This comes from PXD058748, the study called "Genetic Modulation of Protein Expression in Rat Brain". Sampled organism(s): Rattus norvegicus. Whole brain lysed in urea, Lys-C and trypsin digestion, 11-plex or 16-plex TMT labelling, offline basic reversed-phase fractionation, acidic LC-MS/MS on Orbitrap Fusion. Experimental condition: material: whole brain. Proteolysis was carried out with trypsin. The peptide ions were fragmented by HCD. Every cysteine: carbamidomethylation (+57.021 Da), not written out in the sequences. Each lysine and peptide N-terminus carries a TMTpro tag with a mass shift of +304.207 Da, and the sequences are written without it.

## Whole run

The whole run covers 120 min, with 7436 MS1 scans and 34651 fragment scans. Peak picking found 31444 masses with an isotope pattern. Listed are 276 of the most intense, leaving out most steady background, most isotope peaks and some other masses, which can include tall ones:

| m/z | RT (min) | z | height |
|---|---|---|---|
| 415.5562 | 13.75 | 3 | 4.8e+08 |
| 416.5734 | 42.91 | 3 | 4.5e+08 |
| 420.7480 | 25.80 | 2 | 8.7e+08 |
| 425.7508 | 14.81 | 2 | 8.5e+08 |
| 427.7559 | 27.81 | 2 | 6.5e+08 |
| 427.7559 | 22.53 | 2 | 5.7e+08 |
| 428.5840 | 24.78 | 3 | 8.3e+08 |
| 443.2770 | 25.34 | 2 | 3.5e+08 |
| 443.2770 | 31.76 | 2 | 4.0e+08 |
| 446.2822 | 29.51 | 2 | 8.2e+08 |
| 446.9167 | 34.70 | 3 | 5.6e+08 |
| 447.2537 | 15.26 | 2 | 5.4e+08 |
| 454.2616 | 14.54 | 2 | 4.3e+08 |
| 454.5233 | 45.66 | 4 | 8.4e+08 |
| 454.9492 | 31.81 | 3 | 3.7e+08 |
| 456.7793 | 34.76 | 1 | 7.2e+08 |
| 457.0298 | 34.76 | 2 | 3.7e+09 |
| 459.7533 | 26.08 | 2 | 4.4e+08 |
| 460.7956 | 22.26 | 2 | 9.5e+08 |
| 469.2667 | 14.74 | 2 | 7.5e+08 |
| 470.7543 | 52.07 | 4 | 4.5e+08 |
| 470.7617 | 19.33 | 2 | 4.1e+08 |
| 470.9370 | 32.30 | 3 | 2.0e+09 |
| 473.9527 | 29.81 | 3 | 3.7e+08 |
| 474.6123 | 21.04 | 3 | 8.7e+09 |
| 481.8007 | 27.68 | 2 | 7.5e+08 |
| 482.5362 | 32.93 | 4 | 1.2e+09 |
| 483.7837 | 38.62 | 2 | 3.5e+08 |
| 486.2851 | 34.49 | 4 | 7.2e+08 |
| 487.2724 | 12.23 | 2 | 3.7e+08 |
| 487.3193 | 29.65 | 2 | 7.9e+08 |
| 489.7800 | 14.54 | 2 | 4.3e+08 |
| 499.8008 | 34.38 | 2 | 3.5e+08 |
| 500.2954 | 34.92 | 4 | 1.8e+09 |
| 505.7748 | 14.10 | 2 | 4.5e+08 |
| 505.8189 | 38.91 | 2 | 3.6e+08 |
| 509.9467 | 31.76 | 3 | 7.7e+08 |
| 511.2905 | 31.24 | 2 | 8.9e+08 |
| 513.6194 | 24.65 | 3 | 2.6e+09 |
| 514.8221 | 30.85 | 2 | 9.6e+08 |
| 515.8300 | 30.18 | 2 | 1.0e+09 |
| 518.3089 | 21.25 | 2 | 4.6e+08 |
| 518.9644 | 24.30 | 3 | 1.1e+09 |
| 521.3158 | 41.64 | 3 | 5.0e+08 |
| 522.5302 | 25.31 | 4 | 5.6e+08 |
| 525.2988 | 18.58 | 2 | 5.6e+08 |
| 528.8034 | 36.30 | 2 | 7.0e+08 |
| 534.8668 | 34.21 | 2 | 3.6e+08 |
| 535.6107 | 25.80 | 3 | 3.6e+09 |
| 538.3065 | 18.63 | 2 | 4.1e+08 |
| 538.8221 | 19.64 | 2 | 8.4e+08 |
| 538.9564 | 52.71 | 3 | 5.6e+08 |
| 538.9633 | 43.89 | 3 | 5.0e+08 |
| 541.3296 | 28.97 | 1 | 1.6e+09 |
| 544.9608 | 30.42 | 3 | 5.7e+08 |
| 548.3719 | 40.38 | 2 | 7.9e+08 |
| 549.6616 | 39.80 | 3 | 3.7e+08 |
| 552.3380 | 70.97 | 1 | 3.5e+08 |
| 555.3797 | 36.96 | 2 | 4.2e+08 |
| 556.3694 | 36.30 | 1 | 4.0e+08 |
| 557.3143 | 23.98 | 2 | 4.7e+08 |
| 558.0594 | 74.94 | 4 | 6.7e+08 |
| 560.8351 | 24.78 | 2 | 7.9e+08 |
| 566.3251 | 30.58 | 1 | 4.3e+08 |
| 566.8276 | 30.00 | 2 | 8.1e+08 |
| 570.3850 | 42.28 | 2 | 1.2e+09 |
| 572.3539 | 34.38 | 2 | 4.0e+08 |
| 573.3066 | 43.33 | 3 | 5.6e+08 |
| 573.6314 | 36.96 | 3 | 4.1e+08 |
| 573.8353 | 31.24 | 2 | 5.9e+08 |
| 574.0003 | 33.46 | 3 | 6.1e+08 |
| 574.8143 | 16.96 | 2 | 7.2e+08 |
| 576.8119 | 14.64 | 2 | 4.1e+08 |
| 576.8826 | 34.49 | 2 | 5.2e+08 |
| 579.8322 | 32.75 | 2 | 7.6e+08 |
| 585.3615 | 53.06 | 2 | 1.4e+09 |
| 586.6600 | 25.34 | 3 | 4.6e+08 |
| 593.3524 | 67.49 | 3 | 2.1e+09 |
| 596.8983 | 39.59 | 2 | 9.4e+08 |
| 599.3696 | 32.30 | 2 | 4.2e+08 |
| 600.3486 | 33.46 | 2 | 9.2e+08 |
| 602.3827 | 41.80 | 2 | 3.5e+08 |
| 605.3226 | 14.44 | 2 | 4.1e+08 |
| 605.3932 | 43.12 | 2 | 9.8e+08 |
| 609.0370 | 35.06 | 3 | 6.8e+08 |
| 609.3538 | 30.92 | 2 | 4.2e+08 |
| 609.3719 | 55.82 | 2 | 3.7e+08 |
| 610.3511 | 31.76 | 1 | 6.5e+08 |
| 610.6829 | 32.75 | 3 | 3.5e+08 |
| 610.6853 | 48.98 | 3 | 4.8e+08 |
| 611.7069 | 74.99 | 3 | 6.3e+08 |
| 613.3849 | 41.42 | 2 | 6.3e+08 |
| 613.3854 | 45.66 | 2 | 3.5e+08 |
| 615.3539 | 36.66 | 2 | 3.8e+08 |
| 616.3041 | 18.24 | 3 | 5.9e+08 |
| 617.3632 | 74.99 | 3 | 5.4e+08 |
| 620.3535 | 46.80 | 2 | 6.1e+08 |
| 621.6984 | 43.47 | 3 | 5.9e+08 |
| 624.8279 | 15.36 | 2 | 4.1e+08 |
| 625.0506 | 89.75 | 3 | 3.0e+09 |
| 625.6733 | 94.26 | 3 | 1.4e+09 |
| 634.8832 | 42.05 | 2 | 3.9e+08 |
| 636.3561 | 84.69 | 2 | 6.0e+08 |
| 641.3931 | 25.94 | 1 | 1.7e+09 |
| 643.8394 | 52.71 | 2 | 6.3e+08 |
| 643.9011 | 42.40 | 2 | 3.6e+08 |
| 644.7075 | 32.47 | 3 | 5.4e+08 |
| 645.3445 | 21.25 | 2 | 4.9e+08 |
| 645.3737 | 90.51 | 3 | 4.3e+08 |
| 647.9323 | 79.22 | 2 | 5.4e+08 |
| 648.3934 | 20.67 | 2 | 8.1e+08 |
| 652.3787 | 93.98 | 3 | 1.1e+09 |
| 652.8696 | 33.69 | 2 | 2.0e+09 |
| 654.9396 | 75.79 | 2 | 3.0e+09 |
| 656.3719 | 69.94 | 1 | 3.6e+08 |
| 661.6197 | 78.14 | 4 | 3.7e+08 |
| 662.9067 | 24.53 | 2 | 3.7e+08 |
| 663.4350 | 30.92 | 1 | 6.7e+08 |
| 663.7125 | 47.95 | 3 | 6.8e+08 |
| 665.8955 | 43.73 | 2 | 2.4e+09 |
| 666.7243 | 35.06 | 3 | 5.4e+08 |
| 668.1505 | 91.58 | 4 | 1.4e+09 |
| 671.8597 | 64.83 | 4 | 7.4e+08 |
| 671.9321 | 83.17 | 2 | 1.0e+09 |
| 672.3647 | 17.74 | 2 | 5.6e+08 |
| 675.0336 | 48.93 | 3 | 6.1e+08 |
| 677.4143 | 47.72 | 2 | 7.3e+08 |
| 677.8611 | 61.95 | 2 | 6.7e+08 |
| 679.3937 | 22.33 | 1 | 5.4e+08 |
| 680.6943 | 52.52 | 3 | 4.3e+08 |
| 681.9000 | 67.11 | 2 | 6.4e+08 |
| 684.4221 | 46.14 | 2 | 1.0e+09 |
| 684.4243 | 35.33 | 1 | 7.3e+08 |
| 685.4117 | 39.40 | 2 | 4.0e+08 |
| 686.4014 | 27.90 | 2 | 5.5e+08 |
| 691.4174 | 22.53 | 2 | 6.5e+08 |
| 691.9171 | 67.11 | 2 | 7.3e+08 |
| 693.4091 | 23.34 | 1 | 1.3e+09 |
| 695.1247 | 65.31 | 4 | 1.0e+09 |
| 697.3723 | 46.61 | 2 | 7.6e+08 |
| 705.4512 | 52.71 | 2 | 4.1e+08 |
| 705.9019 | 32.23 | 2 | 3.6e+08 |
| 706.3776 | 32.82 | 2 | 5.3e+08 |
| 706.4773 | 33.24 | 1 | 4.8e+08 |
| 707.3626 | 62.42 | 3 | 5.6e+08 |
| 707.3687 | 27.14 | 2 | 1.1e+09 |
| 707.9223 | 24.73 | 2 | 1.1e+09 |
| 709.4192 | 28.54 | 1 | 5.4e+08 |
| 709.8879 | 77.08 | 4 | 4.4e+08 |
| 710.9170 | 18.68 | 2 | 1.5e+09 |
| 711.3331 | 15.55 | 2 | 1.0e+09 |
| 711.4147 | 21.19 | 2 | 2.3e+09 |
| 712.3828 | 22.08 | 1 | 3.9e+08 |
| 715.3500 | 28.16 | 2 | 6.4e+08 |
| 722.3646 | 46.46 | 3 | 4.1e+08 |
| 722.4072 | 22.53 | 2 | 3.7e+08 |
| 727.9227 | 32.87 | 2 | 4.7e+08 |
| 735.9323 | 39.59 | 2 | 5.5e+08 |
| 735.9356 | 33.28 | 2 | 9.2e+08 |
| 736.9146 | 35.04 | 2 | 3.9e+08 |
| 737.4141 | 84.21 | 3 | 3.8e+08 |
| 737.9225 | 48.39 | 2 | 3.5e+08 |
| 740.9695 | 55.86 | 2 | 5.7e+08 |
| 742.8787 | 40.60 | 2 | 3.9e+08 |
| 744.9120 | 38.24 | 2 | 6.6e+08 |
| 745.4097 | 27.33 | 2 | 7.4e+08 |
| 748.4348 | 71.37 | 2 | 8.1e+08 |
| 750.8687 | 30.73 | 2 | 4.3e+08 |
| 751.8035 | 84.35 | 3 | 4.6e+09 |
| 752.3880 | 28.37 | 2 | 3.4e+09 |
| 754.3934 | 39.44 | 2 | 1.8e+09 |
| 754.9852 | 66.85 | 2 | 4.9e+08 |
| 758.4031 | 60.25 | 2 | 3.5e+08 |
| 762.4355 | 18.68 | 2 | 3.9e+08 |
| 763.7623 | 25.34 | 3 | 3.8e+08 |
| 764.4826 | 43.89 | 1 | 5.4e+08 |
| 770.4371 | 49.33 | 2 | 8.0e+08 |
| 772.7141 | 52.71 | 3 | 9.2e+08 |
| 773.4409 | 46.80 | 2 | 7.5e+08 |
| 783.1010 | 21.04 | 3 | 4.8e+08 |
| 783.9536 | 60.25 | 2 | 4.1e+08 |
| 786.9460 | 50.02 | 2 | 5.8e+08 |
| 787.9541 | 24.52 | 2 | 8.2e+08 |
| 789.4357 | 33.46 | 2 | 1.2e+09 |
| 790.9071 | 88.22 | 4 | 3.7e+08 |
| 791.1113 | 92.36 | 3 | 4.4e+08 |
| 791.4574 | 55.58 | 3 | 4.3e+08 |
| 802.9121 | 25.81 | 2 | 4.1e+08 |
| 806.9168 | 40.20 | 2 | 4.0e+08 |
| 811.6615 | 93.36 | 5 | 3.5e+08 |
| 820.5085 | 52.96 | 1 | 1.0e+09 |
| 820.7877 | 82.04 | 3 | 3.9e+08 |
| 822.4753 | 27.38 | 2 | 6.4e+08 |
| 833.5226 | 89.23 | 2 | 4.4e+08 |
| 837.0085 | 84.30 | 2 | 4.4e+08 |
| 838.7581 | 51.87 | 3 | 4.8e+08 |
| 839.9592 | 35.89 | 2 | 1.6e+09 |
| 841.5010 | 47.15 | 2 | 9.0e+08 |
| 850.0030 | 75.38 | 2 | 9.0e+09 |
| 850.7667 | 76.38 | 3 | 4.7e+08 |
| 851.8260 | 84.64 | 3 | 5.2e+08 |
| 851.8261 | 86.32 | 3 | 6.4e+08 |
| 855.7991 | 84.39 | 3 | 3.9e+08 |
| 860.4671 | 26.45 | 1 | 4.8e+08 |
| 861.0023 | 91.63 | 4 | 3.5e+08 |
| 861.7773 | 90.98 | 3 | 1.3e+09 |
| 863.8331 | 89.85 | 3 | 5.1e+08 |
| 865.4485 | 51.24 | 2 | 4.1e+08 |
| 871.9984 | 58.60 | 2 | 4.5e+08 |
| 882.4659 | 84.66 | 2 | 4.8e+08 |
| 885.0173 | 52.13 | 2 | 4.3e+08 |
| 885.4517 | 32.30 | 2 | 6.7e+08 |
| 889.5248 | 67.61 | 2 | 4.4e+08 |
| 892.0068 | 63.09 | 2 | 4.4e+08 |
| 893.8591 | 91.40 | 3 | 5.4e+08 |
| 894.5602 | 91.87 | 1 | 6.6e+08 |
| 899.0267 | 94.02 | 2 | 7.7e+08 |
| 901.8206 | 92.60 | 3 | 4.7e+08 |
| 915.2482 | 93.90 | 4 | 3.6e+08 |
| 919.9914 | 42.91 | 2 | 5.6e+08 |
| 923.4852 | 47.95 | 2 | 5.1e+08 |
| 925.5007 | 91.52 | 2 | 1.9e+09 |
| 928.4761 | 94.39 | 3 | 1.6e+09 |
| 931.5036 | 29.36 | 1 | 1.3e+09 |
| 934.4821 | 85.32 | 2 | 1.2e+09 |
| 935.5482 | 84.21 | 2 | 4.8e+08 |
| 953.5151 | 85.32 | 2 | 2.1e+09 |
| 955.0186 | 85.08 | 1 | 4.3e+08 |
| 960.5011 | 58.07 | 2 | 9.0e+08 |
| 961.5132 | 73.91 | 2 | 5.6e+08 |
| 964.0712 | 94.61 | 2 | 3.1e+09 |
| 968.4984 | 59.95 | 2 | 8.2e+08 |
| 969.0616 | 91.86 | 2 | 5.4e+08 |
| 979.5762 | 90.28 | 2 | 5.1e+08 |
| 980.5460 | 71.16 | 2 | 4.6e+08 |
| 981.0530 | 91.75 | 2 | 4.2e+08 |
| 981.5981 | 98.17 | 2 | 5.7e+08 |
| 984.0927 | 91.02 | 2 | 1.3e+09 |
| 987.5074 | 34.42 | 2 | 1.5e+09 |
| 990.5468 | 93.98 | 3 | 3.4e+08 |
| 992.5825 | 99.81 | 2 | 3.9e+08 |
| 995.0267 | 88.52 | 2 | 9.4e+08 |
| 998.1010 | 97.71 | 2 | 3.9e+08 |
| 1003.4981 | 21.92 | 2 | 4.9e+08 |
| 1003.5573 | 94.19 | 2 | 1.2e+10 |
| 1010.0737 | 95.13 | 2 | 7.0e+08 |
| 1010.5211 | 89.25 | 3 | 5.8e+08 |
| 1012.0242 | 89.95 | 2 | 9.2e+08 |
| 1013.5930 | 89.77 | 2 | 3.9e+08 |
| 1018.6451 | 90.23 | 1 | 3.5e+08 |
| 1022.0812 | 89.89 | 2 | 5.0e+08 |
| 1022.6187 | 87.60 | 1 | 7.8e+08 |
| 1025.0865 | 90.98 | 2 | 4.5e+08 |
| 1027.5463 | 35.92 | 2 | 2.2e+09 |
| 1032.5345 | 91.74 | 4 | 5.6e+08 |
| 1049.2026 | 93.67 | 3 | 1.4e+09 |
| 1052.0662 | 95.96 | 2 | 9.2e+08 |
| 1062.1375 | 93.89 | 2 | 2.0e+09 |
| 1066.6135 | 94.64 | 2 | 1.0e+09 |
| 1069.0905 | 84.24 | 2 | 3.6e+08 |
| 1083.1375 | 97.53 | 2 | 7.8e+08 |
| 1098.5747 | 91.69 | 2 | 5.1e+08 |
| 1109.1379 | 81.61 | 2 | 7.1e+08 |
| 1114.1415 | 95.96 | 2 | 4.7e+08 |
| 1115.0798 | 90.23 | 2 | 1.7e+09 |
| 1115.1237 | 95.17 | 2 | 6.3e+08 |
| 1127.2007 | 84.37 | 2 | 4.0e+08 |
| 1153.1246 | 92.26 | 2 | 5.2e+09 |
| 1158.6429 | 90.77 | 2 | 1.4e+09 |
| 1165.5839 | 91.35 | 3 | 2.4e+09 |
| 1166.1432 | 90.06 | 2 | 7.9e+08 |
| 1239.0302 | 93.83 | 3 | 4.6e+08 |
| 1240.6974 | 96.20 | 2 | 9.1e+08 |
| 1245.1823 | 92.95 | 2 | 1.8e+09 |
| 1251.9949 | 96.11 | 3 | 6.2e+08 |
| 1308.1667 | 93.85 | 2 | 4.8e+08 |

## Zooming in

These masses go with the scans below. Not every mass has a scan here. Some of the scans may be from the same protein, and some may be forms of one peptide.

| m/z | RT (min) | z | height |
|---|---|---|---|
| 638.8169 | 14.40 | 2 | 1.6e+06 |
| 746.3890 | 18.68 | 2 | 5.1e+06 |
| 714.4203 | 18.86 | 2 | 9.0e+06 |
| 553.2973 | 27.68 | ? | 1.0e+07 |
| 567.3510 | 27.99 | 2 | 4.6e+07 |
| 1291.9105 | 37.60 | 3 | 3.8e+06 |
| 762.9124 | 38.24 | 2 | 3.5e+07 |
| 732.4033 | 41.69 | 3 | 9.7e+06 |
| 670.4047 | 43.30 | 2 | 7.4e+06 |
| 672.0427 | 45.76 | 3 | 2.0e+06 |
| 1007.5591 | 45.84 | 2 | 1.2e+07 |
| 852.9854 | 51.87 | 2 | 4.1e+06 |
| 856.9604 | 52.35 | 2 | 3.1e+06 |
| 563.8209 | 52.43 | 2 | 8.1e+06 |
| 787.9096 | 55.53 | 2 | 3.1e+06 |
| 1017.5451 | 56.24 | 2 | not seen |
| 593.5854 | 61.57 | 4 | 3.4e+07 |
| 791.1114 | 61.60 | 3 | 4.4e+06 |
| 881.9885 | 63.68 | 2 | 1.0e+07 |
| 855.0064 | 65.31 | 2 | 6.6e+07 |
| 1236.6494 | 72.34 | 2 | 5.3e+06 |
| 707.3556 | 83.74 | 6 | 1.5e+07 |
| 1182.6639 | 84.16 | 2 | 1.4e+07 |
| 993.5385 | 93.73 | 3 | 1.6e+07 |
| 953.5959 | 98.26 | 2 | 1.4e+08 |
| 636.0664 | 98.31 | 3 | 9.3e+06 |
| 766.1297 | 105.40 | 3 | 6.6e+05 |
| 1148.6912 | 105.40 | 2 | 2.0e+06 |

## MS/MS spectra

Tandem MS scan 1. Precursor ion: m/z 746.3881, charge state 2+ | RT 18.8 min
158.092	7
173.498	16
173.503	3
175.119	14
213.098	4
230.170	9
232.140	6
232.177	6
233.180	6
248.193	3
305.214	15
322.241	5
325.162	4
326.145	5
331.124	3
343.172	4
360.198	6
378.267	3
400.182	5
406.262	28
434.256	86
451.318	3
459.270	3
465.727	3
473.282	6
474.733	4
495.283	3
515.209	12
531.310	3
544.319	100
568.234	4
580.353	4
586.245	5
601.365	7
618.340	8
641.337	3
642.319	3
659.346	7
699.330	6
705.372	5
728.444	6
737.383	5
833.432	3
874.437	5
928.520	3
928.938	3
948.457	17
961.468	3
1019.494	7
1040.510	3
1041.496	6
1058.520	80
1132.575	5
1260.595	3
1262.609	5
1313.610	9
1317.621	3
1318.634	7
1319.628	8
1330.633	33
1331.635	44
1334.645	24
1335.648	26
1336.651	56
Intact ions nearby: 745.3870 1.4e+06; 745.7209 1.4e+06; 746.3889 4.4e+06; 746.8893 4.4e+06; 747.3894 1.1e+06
Peaks accounted for: 544.319 [y5], 434.256 [b1], 1058.520 [y10], 406.262 [a1], 948.457 [b6], 305.214 [cleaved tag], 175.119 [y1], 515.209 [int(PSSQD)], 618.340 [b3], 158.092 [y1-NH3], 1019.494 [b7], 659.346 [y6], 232.140 [y2], 473.282 [y4], 360.198 [y3], 1041.496 [y10-NH3], 1132.575 [b8], 874.437 [y8], 586.245 [int(PSSQDA)], 705.372 [b4], 737.383 [precursor-H2O(2+)], 400.182 [int(PSSQ)], 343.172 [y3-NH3], 642.319 [y6-NH3], 961.468 [y9], 331.124 [int(SQD)], 531.310 [b2], 641.337 [y6-H2O], 1040.510 [y10-H2O], 833.432 [b5]
Top candidate: EPSSQDALQGR
Assignment confidence: 99%

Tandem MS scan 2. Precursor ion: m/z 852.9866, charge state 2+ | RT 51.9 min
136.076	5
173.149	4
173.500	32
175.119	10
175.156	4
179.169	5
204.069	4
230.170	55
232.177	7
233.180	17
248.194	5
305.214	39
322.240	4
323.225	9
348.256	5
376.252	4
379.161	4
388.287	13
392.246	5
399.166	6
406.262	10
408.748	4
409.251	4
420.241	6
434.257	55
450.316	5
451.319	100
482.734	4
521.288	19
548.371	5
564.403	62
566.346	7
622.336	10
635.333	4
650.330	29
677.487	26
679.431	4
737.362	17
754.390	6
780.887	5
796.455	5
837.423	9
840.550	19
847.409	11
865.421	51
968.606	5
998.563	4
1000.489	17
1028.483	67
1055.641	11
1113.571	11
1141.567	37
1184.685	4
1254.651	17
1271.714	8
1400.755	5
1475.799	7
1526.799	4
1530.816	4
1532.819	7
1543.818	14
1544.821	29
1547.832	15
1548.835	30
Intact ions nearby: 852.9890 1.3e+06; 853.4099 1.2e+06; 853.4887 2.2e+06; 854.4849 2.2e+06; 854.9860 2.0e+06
Peaks accounted for: 451.319 [y1], 1028.483 [b6], 564.403 [y2], 434.257 [b1], 865.421 [b5], 305.214 [cleaved tag], 1141.567 [b7], 650.330 [b3], 677.487 [y3], 521.288 [b2], 840.550 [y4], 737.362 [b4], 1000.489 [a6], 1254.651 [b8], 1113.571 [a7], 1055.641 [y6], 847.409 [b5-H2O], 622.336 [a3], 406.262 [a1], 837.423 [a5], 1271.714 [y8], 136.076 [Imm-Y], 968.606 [y5], 379.161 [int(SQY)], 1184.685 [y7]
Top candidate: ESESQYILK
Assignment confidence: 99%

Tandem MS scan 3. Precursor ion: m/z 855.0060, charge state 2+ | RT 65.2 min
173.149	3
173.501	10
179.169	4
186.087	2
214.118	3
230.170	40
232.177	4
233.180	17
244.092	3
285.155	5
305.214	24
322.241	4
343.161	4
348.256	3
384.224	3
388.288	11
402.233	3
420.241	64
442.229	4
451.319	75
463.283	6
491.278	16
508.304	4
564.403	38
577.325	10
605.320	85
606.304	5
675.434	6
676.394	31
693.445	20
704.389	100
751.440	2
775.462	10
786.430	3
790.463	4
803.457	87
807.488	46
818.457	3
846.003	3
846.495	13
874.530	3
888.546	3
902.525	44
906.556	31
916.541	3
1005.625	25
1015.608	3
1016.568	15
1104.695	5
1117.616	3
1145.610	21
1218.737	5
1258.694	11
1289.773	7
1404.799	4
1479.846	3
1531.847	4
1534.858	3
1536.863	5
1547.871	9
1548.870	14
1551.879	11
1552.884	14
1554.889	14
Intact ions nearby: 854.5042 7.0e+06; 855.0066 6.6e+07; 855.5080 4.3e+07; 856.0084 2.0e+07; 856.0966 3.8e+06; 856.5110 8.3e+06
Peaks accounted for: 704.389 [b4], 803.457 [b5], 605.320 [b3], 451.319 [y1], 420.241 [b1], 807.488 [y4], 902.525 [b6], 564.403 [y2], 676.394 [a4], 906.556 [y5], 1005.625 [y6], 305.214 [cleaved tag], 1145.610 [b8], 693.445 [y3], 491.278 [b2], 1016.568 [b7], 846.495 [precursor-NH3(2+)], 1258.694 [b9], 775.462 [a5], 577.325 [a3], 1289.773 [y9], 675.434 [y3-H2O], 463.283 [a2], 285.155 [int(ANV)], 1104.695 [y7], 1218.737 [y8], 790.463 [y4-NH3], 442.229 [int(VVNE)], 343.161 [int(VNE)], 786.430 [b5-NH3], 384.224 [int(ANVV)], 888.546 [y5-H2O], 214.118 [int(NV)], 1117.616 [a8], 846.003 [precursor-H2O(2+)], 874.530 [a6], 244.092 [int(NE)], 186.087 [int(AN)]
Top candidate: DANVVVNELK
Assignment confidence: 99%

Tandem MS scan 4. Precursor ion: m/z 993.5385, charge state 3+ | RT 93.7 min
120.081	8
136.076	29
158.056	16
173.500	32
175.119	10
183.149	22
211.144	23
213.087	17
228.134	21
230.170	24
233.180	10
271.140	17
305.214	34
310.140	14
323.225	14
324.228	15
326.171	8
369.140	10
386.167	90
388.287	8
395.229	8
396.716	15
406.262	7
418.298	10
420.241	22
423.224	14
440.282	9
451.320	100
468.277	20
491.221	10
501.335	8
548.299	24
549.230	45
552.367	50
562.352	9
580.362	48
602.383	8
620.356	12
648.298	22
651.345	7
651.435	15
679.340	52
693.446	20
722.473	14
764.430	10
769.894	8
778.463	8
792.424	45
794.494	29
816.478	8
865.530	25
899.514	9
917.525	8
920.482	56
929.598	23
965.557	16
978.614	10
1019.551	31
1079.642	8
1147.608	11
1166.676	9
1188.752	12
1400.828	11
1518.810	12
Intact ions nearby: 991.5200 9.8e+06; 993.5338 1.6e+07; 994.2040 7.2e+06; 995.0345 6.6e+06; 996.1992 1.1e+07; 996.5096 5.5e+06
Peaks accounted for: 451.320 [y1], 920.482 [b5], 679.340 [b3], 580.362 [y2], 792.424 [b4], 305.214 [cleaved tag], 1019.551 [b6], 794.494 [y4], 865.530 [y5], 548.299 [b2], 420.241 [b1], 693.446 [y3], 324.228 [int(PLL)], 423.224 [int(PDPL)], 310.140 [int(PDP)], 1188.752 [y8], 1400.828 [y10], 1147.608 [b7], 978.614 [y6], 764.430 [a4], 562.352 [y2-H2O], 326.171 [int(DPL)], 651.345 [a3]
Top candidate: DQMLQVQNSTEPDPLLATLEK
Assignment confidence: 99%

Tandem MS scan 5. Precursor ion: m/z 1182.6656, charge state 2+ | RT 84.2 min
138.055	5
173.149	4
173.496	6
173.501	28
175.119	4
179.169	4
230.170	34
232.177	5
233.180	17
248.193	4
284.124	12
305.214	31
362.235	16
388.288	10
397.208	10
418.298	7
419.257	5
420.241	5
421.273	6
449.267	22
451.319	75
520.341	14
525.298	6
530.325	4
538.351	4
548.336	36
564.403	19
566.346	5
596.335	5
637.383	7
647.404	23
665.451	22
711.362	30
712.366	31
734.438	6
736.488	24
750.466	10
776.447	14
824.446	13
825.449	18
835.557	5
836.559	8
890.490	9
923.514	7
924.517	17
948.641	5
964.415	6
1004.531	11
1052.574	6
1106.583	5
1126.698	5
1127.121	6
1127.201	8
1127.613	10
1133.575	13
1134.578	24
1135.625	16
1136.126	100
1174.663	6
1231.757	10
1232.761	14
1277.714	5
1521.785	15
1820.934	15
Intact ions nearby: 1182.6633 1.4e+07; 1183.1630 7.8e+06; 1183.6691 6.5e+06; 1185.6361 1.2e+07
Peaks accounted for: 451.319 [y1], 548.336 [b3], 305.214 [cleaved tag], 736.488 [y4], 647.404 [b4], 665.451 [y3], 449.267 [b2], 564.403 [y2], 362.235 [b1], 1232.761 [y9 M+1], 520.341 [a3], 776.447 [b5], 1133.575 [b8], 284.124 [int(EPG)], 1004.531 [b7], 1231.757 [y9], 397.208 [int(PGEL)], 890.490 [b6], 421.273 [a2], 835.557 [y5], 948.641 [y6], 530.325 [b3-H2O]
Top candidate: GSVVENNEPGELVATLK
Assignment confidence: 99%

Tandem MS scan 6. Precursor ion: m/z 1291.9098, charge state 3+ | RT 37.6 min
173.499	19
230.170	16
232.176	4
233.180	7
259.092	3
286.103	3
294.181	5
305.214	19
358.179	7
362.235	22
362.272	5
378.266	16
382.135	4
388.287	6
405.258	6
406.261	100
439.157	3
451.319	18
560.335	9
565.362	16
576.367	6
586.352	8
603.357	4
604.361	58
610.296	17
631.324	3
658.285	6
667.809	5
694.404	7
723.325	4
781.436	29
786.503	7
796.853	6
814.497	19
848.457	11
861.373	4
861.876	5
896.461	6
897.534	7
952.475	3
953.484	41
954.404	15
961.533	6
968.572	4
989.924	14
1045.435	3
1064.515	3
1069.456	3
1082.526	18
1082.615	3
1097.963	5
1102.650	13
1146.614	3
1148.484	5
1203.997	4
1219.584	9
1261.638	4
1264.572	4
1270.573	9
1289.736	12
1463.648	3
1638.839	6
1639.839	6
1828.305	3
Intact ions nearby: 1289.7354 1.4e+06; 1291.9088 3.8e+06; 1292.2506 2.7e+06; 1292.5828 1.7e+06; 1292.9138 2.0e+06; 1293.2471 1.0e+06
Peaks accounted for: 406.261 [b1], 604.361 [b3], 953.484 [y6], 781.436 [y4], 305.214 [cleaved tag], 814.497 [b5], 451.319 [y1], 1082.526 [y7], 610.296 [y8(2+)], 565.362 [y2], 378.266 [a1], 954.404 [y14(2+)], 989.924 [y15(2+)], 1219.584 [y8], 1270.573 [precursor-CH4SO(3+)], 586.352 [b3-H2O], 786.503 [a5], 358.179 [int(PLM(+15.99))], 897.534 [b6-CH4SO], 694.404 [y3], 658.285 [int(PLM(+15.99)AND)], 896.461 [y5], 576.367 [a3], 961.533 [b6], 796.853 [y11(2+)], 1148.484 [y18(2+)], 1097.963 [y17(2+)], 667.809 [y9(2+)], 861.876 [y12(2+) M+1], 968.572 [b7-CH4SO], 723.325 [y10-H2O(2+)], 382.135 [int(EDH)], 861.373 [y12(2+)], 1261.638 [b9], 1203.997 [y19-H2O(2+)], 259.092 [int(EE)], 1146.614 [b8], 1463.648 [y10], 1064.515 [y7-H2O], 1082.615 [b8-CH4SO], 1045.435 [y16-H2O(2+)], 439.157 [int(DHEG)]
Top candidate: TPTPLM(+15.99)ANDSTETSEAGEEEEDHEGDSENK
Assignment confidence: 99%

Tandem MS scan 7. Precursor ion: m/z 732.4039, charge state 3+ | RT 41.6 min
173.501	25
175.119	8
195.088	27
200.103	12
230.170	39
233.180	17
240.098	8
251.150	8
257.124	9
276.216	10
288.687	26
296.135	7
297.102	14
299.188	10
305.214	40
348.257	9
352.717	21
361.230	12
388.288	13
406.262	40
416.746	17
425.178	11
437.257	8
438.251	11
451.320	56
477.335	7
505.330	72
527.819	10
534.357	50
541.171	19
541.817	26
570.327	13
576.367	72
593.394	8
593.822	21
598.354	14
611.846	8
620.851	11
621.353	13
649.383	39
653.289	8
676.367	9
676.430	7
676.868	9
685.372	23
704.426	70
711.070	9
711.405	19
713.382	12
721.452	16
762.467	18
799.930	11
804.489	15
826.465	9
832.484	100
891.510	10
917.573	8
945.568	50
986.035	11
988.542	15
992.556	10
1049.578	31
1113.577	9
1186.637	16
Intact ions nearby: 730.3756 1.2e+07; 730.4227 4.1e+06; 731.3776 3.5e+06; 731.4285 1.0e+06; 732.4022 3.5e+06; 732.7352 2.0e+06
Peaks accounted for: 832.484 [b5], 576.367 [b3], 505.330 [b2], 704.426 [b4], 451.320 [y1], 945.568 [b6], 534.357 [y2-CH4SO], 305.214 [cleaved tag], 406.262 [b1], 649.383 [y3-CH4SO], 1049.578 [y7-CH4SO], 195.088 [int(HG)], 541.817 [b7(2+)], 685.372 [b10(2+)], 711.405 [precursor-CH4SO(3+) M+1], 762.467 [y4-CH4SO], 1186.637 [y8-CH4SO], 804.489 [a5], 598.354 [y2], 570.327 [b8(2+)], 621.353 [b9(2+) M+1], 200.103 [int(AQ)], 713.382 [y3], 620.851 [b9(2+)], 425.178 [int(HGTE)], 891.510 [y5-CH4SO], 992.556 [y6-CH4SO], 826.465 [y4], 1113.577 [y7], 676.868 [b10-H2O(2+) M+1], 711.070 [precursor-CH4SO(3+)], 676.367 [b10-H2O(2+)], 257.124 [int(QQ)], 917.573 [a6], 611.846 [b9-H2O(2+)], 251.150 [int(IH)], 296.135 [int(HGT)], 477.335 [a2], 676.430 [a4]
Top candidate: TVAQQIHGTEIDM(+15.99)K
Assignment confidence: 99%

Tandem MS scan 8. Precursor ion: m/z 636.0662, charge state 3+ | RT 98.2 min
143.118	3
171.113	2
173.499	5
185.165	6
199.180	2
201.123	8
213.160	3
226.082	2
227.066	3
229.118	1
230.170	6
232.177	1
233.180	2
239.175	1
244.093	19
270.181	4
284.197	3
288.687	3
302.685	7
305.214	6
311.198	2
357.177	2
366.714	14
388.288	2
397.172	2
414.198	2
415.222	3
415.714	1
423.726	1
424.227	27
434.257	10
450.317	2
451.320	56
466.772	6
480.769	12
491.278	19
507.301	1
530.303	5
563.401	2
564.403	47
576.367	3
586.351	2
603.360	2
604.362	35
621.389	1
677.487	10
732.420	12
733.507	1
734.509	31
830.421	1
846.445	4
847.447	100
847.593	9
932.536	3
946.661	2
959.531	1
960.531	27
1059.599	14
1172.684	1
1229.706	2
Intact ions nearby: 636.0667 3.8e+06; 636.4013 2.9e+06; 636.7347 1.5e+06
Peaks accounted for: 847.447 [b5], 451.320 [y1], 564.403 [y2], 604.362 [b3], 734.509 [y4], 960.531 [b6], 491.278 [b2], 244.093 [int(QD)], 1059.599 [b7], 732.420 [b4], 434.257 [b1], 677.487 [y3], 847.593 [y5], 201.123 [int(DI-CO)], 185.165 [int(IV-CO)], 305.214 [cleaved tag], 270.181 [int(VIG)], 576.367 [a3], 143.118 [int(GL-CO)], 213.160 [int(IV)], 284.197 [int(IGI)], 932.536 [a6], 1229.706 [b9], 171.113 [int(GL)], 946.661 [y6], 357.177 [int(LQD)], 414.198 [int(GLQD)], 586.351 [b3-H2O], 830.421 [b5-NH3], 1172.684 [b8], 229.118 [int(DI)]
Top candidate: EGLQDIVIGIIK
Assignment confidence: 99%

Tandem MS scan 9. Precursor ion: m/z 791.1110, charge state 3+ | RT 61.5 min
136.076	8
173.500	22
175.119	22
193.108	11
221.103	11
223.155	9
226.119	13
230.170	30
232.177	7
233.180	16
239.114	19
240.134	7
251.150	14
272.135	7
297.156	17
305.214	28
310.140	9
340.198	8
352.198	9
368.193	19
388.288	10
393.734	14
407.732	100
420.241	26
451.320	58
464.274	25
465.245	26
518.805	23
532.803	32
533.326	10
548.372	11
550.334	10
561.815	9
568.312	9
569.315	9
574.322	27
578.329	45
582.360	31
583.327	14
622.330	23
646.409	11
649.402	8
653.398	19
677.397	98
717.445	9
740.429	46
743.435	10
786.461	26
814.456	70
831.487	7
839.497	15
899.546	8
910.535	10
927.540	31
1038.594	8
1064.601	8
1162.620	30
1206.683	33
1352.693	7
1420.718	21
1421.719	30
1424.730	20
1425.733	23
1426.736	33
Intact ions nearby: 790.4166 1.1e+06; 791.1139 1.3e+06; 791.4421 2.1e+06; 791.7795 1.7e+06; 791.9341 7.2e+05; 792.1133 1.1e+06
Peaks accounted for: 407.732 [b4(2+)], 677.397 [b3], 814.456 [b4], 451.320 [y1], 740.429 [y4], 578.329 [b2], 1206.683 [y10], 532.803 [b6(2+)], 927.540 [b5], 582.360 [y2], 305.214 [cleaved tag], 574.322 [b7-H2O(2+)], 465.245 [b1], 786.461 [a4], 464.274 [b5(2+)], 239.114 [int(HT)], 653.398 [y3], 368.193 [int(PAGAA)], 297.156 [int(PAGA)], 839.497 [y5], 583.327 [b7(2+)], 251.150 [int(HI)], 226.119 [int(PAG)], 221.103 [int(HT-H2O)], 910.535 [y6], 550.334 [a2], 352.198 [int(IHT)], 223.155 [int(HI-CO)], 649.402 [a3], 1038.594 [y8], 899.546 [a5], 1064.601 [b6]
Top candidate: CIVHIHTPAGAAVSAMK
Assignment confidence: 99%

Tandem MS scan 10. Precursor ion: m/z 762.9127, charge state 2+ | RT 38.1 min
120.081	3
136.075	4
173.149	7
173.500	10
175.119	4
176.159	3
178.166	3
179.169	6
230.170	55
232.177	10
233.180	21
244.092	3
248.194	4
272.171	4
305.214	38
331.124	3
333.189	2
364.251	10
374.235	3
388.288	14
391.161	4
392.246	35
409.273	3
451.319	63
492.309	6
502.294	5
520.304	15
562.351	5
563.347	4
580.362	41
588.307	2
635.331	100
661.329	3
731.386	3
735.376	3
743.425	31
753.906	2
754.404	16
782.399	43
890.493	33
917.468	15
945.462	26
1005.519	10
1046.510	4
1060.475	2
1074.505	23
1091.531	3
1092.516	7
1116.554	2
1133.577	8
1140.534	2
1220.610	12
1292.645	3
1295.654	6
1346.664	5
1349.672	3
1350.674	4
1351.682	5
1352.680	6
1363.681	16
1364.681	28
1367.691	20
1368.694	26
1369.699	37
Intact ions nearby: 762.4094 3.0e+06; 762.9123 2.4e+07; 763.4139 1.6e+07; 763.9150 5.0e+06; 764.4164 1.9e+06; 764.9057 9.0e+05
Peaks accounted for: 635.331 [b3], 451.319 [y1], 782.399 [b4], 580.362 [y2], 305.214 [cleaved tag], 392.246 [b1], 890.493 [y4], 743.425 [y3], 945.462 [b5], 1074.505 [b6], 754.404 [precursor-NH3(2+)], 520.304 [b2], 917.468 [a5], 1005.519 [y5], 364.251 [a1], 1133.577 [y6], 492.309 [a2], 562.351 [y2-H2O], 502.294 [b2-H2O], 1046.510 [a6], 391.161 [int(QDF)], 136.075 [Imm-Y], 244.092 [int(QD)], 120.081 [Imm-F], 1116.554 [y6-NH3], 753.906 [precursor-H2O(2+)]
Top candidate: SQDFYEK
Assignment confidence: 99%

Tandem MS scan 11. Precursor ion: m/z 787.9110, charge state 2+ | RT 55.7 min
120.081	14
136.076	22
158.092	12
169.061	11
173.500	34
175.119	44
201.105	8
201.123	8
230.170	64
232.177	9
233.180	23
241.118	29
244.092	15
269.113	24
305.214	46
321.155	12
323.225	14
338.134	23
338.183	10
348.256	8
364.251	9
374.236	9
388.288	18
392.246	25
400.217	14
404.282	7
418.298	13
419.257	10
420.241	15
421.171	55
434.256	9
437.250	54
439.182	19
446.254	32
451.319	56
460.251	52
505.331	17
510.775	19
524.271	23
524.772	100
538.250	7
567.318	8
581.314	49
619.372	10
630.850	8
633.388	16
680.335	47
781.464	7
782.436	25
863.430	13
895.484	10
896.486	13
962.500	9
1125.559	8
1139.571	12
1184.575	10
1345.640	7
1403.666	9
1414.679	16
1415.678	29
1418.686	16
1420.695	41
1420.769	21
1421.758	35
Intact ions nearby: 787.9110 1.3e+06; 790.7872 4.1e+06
Peaks accounted for: 437.250 [y3], 680.335 [y5], 305.214 [cleaved tag], 175.119 [y1], 392.246 [b1], 136.076 [Imm-Y], 505.331 [b2], 633.388 [b3], 120.081 [Imm-F], 158.092 [y1-NH3], 321.155 [y2-NH3], 338.183 [y2], 895.484 [b5], 364.251 [a1]
Top candidate: SLQFDQDVYR
Assignment confidence: 90%

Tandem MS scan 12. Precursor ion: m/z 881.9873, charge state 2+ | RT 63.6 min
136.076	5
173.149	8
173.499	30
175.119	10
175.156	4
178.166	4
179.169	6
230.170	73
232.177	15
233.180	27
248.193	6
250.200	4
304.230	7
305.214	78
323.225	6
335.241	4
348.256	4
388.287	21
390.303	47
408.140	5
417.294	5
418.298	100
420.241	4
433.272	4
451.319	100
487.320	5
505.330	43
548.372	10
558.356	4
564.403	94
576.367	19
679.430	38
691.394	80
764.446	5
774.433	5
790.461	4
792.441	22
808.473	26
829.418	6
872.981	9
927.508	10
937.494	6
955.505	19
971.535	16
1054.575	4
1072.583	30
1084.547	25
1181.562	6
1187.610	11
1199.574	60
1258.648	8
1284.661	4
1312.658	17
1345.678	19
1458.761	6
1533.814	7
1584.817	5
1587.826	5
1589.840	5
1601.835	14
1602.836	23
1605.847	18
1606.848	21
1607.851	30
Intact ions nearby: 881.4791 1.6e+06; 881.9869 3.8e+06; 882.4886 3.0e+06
Peaks accounted for: 451.319 [y1], 418.298 [b1], 564.403 [y2], 691.394 [b4], 305.214 [cleaved tag], 1199.574 [b8], 390.303 [a1], 505.330 [b2], 679.430 [y3], 1072.583 [y6], 808.473 [y4], 1084.547 [b7], 792.441 [b5], 955.505 [b6], 576.367 [b3], 1345.678 [y9], 1312.658 [b9], 971.535 [y5], 1187.610 [y7], 548.372 [a3], 927.508 [a6], 872.981 [precursor-H2O(2+)], 1258.648 [y8], 1181.562 [b8-H2O], 937.494 [b6-H2O], 764.446 [a5], 136.076 [Imm-Y], 774.433 [b5-H2O], 408.140 [int(YED)], 487.320 [b2-H2O], 1284.661 [a9], 790.461 [y4-H2O], 1054.575 [y6-H2O], 558.356 [b3-H2O]
Top candidate: LSADTYEDLK
Assignment confidence: 99%

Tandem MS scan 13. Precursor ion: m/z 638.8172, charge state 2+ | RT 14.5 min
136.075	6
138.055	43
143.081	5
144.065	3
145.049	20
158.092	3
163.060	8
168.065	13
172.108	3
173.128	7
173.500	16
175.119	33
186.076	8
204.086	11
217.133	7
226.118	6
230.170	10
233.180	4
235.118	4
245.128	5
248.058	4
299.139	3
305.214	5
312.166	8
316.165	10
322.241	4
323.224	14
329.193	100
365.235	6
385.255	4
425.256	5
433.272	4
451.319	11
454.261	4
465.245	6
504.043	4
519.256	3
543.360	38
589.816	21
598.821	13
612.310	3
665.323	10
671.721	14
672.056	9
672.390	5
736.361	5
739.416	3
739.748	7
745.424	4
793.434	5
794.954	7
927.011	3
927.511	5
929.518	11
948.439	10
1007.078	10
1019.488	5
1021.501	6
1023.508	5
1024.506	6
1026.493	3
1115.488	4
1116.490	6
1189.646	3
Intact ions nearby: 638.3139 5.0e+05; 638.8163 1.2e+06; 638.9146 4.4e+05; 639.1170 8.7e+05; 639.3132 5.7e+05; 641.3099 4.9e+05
Peaks accounted for: 329.193 [y3], 175.119 [y1], 948.439 [b6], 665.323 [b3], 312.166 [y3-NH3], 465.245 [b1], 305.214 [cleaved tag], 736.361 [b4], 612.310 [y6], 158.092 [y1-NH3]
Top candidate: CAEAPDPGR
Assignment confidence: 55%
Runners-up: other (confidence 45%)

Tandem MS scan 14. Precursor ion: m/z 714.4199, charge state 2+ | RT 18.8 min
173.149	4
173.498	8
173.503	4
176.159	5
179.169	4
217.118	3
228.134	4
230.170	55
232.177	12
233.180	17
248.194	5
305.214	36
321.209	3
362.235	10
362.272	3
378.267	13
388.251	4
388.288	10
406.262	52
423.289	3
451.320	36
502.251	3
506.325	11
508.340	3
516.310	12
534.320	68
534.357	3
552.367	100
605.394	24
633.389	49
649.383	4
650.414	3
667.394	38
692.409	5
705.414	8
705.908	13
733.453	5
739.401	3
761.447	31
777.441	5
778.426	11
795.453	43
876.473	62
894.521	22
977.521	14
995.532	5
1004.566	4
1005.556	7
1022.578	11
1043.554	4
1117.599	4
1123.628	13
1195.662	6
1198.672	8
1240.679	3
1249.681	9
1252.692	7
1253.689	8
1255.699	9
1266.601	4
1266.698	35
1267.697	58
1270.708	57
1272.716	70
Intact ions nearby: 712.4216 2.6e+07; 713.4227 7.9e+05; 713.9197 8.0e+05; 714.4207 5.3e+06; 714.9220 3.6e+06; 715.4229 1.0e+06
Peaks accounted for: 552.367 [y2], 534.320 [b2], 876.473 [b5], 406.262 [b1], 633.389 [b3], 795.453 [y4], 667.394 [y3], 451.320 [y1], 305.214 [cleaved tag], 761.447 [b4], 605.394 [a3], 894.521 [y5], 977.521 [b6], 378.267 [a1], 705.908 [precursor-NH3(2+)], 516.310 [b2-H2O], 506.325 [a2], 1022.578 [y6], 778.426 [y4-NH3], 705.414 [precursor-H2O(2+)], 1005.556 [y6-NH3], 777.441 [y4-H2O], 733.453 [a4], 649.383 [y3-H2O], 228.134 [int(QV)], 1004.566 [y6-H2O], 534.357 [y2-H2O]
Top candidate: TQVQDTK
Assignment confidence: 99%

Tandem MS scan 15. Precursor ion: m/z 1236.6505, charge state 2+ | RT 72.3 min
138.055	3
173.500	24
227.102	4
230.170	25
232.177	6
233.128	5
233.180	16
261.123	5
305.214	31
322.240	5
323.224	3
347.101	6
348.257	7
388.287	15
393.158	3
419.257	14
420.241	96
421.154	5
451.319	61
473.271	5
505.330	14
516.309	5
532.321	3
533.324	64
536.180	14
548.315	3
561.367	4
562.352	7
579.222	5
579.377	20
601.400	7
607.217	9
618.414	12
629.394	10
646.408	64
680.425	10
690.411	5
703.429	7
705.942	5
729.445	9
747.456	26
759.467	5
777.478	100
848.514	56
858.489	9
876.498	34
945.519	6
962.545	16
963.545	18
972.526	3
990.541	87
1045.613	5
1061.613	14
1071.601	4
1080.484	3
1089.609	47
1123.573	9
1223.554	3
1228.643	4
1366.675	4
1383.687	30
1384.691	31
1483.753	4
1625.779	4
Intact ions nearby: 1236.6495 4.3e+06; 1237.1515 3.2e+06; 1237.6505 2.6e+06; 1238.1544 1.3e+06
Peaks accounted for: 777.478 [y4], 420.241 [b1], 990.541 [b6], 533.324 [b2], 646.408 [b3], 451.319 [y1], 848.514 [y5], 1089.609 [b7], 876.498 [b5], 1384.691 [y9 M+1], 305.214 [cleaved tag], 1383.687 [y9], 747.456 [b4], 579.377 [y2], 963.545 [y6], 962.545 [a6], 536.180 [int(PYCD)], 505.330 [a2], 1061.613 [a7], 618.414 [a3], 680.425 [y3], 729.445 [b4-H2O], 858.489 [b5-H2O], 1123.573 [y7], 607.217 [int(PYCDA)], 562.352 [y2-NH3], 347.101 [int(CDA)], 421.154 [int(PYC)], 233.128 [int(PY-CO)], 759.467 [y4-H2O], 261.123 [int(PY)], 1071.601 [b7-H2O], 561.367 [y2-H2O], 972.526 [b6-H2O]
Top candidate: DLLTENVPYCDAPTQK
Assignment confidence: 99%

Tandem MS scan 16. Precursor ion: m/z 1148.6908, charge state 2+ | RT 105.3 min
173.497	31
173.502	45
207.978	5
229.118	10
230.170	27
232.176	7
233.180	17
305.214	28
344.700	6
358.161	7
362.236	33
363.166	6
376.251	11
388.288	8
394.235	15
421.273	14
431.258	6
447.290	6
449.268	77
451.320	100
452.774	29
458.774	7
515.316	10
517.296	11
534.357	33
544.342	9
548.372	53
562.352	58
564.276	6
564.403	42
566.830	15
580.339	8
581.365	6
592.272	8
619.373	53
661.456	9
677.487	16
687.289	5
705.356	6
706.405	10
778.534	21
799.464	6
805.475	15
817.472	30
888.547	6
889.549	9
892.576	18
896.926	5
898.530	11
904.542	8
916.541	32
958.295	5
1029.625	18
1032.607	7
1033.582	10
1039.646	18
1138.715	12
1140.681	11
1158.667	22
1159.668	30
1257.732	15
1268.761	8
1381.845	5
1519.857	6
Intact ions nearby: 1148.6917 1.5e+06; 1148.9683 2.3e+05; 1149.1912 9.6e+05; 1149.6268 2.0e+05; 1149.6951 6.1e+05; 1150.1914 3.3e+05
Peaks accounted for: 451.320 [y1], 449.268 [b2], 562.352 [b3], 619.373 [b4], 564.403 [y2], 534.357 [a3], 362.236 [b1], 916.541 [b7], 817.472 [b6], 1159.668 [b9 M+1], 305.214 [cleaved tag], 1158.667 [b9], 778.534 [y4], 1039.646 [y6], 892.576 [y5], 1029.625 [b8], 677.487 [y3], 1257.732 [b10], 421.273 [a2], 1138.715 [y7], 898.530 [b7-H2O], 229.118 [int(EV)], 544.342 [b3-H2O], 888.547 [a7], 363.166 [int(FNT)], 431.258 [b2-H2O], 799.464 [b6-H2O]
Top candidate: GSIGPTVLEVFNTLLK
Assignment confidence: 99%

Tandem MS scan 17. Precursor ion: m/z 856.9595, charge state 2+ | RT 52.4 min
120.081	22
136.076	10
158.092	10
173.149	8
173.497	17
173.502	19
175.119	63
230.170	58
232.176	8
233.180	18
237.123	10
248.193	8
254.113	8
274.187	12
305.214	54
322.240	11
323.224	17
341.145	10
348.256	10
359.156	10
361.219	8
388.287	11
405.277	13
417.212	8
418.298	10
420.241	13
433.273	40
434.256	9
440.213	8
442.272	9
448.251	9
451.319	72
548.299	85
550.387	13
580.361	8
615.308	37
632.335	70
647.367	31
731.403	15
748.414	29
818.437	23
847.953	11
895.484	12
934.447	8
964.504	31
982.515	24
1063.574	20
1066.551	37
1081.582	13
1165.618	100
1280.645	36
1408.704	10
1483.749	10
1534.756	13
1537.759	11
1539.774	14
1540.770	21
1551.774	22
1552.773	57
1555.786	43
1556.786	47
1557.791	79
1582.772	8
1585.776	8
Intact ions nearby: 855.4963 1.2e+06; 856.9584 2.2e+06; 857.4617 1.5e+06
Peaks accounted for: 1165.618 [y11], 548.299 [b2], 632.335 [y6], 175.119 [y1], 305.214 [cleaved tag], 433.273 [b1], 1066.551 [y10], 615.308 [y6-NH3], 1280.645 [y12], 647.367 [b3], 964.504 [b6-H2O], 748.414 [b4], 982.515 [b6], 818.437 [y8], 120.081 [Imm-F], 1063.574 [b7-H2O], 731.403 [y7], 405.277 [a1], 1081.582 [b7], 895.484 [b5], 274.187 [y2], 847.953 [precursor-H2O(2+)], 158.092 [y1-NH3], 359.156 [int(PSSS)], 448.251 [y4], 361.219 [y3]
Top candidate: QDVTFSVPSSSVR
Assignment confidence: 99%

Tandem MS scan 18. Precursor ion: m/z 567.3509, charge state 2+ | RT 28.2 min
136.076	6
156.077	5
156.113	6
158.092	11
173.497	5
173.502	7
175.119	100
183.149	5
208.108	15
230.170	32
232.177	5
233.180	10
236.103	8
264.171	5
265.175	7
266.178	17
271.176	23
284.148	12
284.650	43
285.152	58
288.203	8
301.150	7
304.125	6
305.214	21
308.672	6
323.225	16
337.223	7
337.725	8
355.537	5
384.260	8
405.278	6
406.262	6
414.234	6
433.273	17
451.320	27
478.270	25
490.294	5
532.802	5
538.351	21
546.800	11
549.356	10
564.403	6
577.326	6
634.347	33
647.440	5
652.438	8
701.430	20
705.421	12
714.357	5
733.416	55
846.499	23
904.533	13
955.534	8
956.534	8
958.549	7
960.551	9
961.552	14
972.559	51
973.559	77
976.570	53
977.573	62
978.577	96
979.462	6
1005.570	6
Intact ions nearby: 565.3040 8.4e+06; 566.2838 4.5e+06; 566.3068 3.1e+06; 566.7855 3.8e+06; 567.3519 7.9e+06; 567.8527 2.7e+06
Peaks accounted for: 175.119 [y1], 733.416 [b5], 634.347 [b4], 271.176 [y2-NH3], 846.499 [b6], 305.214 [cleaved tag], 701.430 [y7], 433.273 [b1], 705.421 [a5], 158.092 [y1-NH3], 384.260 [y3-NH3], 288.203 [y2], 301.150 [int(GSGV)], 577.326 [b3], 405.278 [a1], 490.294 [b2]
Top candidate: QGSGVILR
Assignment confidence: 99%

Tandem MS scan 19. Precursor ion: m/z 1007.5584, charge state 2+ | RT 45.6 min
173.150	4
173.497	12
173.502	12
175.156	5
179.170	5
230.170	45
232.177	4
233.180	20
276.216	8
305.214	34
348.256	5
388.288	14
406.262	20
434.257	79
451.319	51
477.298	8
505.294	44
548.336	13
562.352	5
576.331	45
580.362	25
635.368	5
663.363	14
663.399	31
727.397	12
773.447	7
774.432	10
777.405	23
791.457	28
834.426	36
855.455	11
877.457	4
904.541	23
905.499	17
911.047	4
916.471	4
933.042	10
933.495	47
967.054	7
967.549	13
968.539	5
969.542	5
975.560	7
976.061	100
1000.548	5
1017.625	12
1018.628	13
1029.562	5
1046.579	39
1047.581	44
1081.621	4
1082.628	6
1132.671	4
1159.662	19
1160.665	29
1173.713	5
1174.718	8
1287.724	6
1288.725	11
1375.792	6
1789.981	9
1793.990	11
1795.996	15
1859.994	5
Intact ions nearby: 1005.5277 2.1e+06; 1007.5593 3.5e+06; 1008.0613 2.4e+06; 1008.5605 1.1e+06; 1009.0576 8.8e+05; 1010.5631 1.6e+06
Peaks accounted for: 434.257 [b1], 451.319 [y1], 933.495 [b7], 576.331 [b3], 1047.581 [b8 M+1], 505.294 [b2], 1046.579 [b8], 834.426 [b6], 305.214 [cleaved tag], 663.399 [y3-CH4SO], 791.457 [y4-CH4SO], 580.362 [y2], 777.405 [b5], 904.541 [y5-CH4SO], 406.262 [a1], 1159.662 [b9], 905.499 [a7], 663.363 [b4], 1018.628 [y6-CH4SO M+1], 548.336 [a3], 727.397 [y3], 1017.625 [y6-CH4SO], 855.455 [y4], 477.298 [a2], 1174.718 [y8-CH4SO M+1], 975.560 [precursor-CH4SO(2+)], 1287.724 [b10], 1173.713 [y8-CH4SO], 635.368 [a4], 562.352 [y2-H2O], 1029.562 [b8-NH3], 969.542 [y5 M+1], 968.539 [y5], 1081.621 [y6], 916.471 [b7-NH3]
Top candidate: EAASNGVLIQM(+15.99)EK
Assignment confidence: 99%

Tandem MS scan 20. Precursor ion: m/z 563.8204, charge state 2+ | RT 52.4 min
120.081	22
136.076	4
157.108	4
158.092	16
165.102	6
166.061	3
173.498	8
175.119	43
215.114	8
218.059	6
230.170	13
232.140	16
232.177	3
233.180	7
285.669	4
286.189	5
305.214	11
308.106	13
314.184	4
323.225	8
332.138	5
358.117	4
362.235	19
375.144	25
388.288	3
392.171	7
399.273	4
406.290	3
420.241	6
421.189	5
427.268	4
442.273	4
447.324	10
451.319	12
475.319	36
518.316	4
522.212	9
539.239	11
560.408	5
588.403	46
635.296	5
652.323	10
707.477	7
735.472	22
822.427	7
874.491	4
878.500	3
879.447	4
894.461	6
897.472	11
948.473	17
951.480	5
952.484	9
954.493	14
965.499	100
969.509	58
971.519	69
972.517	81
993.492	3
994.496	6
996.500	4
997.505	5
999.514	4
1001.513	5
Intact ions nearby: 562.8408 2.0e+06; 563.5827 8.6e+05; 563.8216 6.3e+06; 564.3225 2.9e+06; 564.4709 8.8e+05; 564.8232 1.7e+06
Peaks accounted for: 588.403 [b3], 175.119 [y1], 475.319 [b2], 375.144 [y3-NH3], 735.472 [b4], 120.081 [Imm-F], 362.235 [b1], 232.140 [y2], 158.092 [y1-NH3], 305.214 [cleaved tag], 539.239 [y4], 652.323 [y5], 447.324 [a2], 522.212 [y4-NH3], 215.114 [y2-NH3], 392.171 [y3], 707.477 [a4], 635.296 [y5-NH3], 421.189 [int(LFC)], 560.408 [a3], 157.108 [y1-H2O]
Top candidate: GILFCGR
Assignment confidence: 99%

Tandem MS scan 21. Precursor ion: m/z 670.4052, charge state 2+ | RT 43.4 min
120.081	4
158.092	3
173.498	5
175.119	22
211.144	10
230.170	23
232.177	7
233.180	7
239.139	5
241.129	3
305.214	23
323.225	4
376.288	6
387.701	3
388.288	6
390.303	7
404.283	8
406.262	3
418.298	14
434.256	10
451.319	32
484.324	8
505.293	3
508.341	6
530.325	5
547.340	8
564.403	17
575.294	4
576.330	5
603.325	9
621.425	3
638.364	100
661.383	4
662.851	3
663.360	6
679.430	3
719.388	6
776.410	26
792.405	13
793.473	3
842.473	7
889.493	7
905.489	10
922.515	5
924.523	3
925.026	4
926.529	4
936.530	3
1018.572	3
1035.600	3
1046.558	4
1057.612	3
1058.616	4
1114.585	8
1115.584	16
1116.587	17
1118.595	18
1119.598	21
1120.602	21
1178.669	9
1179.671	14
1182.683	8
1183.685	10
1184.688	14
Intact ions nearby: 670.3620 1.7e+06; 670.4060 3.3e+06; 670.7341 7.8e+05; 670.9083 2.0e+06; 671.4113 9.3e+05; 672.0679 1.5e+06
Peaks accounted for: 451.319 [y1], 776.410 [b5], 305.214 [cleaved tag], 564.403 [y2], 418.298 [b1], 905.489 [y6-NH3], 547.340 [b2], 390.303 [a1], 889.493 [b6], 922.515 [y6], 661.383 [b4], 793.473 [y5], 679.430 [y3]
Top candidate: LEGGDLK
Assignment confidence: 45%
Runners-up: LEGGLDK (confidence 30%); other (confidence 25%)
The order of two neighbouring residues is in doubt.

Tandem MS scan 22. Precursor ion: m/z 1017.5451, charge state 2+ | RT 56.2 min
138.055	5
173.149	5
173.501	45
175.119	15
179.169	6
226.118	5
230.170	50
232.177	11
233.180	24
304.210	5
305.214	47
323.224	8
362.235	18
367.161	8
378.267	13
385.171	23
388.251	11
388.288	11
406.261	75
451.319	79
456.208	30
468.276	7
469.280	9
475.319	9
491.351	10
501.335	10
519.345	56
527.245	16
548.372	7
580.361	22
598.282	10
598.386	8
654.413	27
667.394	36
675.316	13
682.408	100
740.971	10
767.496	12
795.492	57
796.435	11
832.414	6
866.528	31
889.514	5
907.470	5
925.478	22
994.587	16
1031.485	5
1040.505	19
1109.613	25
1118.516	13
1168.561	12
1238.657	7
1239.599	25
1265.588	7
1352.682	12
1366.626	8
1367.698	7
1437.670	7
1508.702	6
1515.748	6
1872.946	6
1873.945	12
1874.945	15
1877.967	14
Peaks accounted for: 682.408 [b3], 451.319 [y1], 406.261 [b1], 795.492 [b4], 519.345 [b2], 305.214 [cleaved tag], 667.394 [y3], 866.528 [b5], 654.413 [a3], 1239.599 [y8], 1109.613 [b7], 580.361 [y2], 925.478 [y5], 1040.505 [y6], 994.587 [b6], 378.267 [a1], 1168.561 [y7], 1352.682 [y9], 767.496 [a4], 796.435 [y4], 491.351 [a2], 501.335 [b2-H2O], 1367.698 [b9], 1238.657 [b8], 1515.748 [y10], 907.470 [y5-H2O]
Top candidate: TLYLAQDEESEK
Assignment confidence: 99%

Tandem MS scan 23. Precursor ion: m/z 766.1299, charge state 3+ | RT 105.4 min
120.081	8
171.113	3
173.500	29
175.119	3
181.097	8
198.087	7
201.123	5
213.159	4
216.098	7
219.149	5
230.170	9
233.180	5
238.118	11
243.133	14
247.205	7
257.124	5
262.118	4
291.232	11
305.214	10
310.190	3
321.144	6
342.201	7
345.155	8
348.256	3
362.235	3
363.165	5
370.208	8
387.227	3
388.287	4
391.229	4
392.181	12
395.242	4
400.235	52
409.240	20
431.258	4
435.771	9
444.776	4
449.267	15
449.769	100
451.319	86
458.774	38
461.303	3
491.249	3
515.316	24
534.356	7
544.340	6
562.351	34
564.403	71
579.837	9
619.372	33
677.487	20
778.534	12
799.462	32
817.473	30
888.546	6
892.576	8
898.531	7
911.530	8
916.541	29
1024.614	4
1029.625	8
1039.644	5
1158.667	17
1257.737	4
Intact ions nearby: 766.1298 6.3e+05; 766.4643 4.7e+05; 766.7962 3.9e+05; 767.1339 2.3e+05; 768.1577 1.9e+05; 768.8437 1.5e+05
The same neutral mass as scan 16, in a different charge state and at about the same time. The peaks in common include that scan's b9, b10, y1, y2, y3, y4, y5 and y6.
Peaks accounted for: 451.319 [y1], 564.403 [y2], 562.351 [b3], 619.372 [b4], 799.462 [b6-H2O], 817.473 [b6], 916.541 [b7], 677.487 [y3], 1158.667 [b9], 449.267 [b2], 243.133 [int(LE)], 778.534 [y4], 305.214 [cleaved tag], 1029.625 [b8], 892.576 [y5], 120.081 [Imm-F], 345.155 [int(FNT-H2O)], 198.087 [int(NT-H2O)], 342.201 [int(VLE)], 216.098 [int(NT)], 898.531 [b7-H2O], 534.356 [a3], 544.340 [b3-H2O], 888.546 [a7], 363.165 [int(FNT)], 201.123 [int(SI)], 1039.644 [y6], 262.118 [int(FN)], 1257.737 [b10], 431.258 [b2-H2O], 213.159 [int(VL)], 362.235 [b1], 171.113 [int(IG)]
Top candidate: GSIGPTVLEVFNTLLK
Assignment confidence: 99%

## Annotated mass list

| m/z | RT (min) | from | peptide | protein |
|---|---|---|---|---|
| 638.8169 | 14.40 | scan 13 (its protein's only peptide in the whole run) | CAEAPDPGR (uncertain) | Spred3, if the peptide is right (rests on one peptide) |
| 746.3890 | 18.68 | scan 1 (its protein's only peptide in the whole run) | EPSSQDALQGR | Ptk7 (rests on one peptide) |
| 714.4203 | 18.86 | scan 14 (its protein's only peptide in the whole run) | TQVQDTK | Strip2 (rests on one peptide) |
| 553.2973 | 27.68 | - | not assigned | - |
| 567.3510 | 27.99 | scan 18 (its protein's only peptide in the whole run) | QGSGVILR | Crk (rests on one peptide) |
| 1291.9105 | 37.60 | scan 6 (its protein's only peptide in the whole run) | TPTPLM(+15.99)ANDSTETSEAGEEEEDHEGDSENK | Vat1l (rests on one peptide) |
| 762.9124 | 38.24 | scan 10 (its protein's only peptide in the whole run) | SQDFYEK | Ndufaf2 (rests on one peptide) |
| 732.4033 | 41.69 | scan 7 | TVAQQIHGTEIDM(+15.99)K | Gucy1b1 |
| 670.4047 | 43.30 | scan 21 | LEGGDLK (only a guess) | - |
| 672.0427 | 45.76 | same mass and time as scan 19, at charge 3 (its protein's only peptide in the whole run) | EAASNGVLIQM(+15.99)EK | Cbln1 (rests on one peptide) |
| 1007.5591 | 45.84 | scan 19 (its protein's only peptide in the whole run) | EAASNGVLIQM(+15.99)EK | Cbln1 (rests on one peptide) |
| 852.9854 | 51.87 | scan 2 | ESESQYILK | Fat2 |
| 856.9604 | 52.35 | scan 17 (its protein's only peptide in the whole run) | QDVTFSVPSSSVR | Peg3 (rests on one peptide) |
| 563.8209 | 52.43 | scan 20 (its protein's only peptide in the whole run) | GILFCGR | Serpinb6a (rests on one peptide) |
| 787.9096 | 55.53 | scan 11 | SLQFDQDVYR | Fat2 |
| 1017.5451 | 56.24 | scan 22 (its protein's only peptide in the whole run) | TLYLAQDEESEK | Ecel1 (rests on one peptide) |
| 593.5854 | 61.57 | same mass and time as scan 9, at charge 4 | CIVHIHTPAGAAVSAMK | Add1 |
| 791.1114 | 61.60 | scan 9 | CIVHIHTPAGAAVSAMK | Add1 |
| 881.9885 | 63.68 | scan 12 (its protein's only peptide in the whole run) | LSADTYEDLK | Cmip (rests on one peptide) |
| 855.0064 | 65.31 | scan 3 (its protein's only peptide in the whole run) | DANVVVNELK | Acss1 (rests on one peptide) |
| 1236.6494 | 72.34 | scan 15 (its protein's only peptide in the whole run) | DLLTENVPYCDAPTQK | Lyrm7 (rests on one peptide) |
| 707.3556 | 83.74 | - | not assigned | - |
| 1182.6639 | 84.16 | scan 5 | GSVVENNEPGELVATLK | Fat2 |
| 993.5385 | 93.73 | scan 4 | DQMLQVQNSTEPDPLLATLEK | Ppp6r3 |
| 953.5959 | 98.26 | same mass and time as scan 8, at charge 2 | EGLQDIVIGIIK | Gucy1b1 |
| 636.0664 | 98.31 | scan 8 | EGLQDIVIGIIK | Gucy1b1 |
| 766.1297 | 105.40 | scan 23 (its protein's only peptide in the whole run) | GSIGPTVLEVFNTLLK | Efr3a (rests on one peptide) |
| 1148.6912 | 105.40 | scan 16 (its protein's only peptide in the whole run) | GSIGPTVLEVFNTLLK | Efr3a (rests on one peptide) |

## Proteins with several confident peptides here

- Scans 2, 5 and 11: 3 peptides of Protocadherin Fat 2 (Fat2, O88277). These scans cover residues 884-892, 1965-1974 and 2915-2931 of its 4351 residues.
- Scans 7 and 8: 2 peptides of Guanylate cyclase soluble subunit beta-1 (Gucy1b1, P20595). These scans cover residues 140-165 of its 619 residues.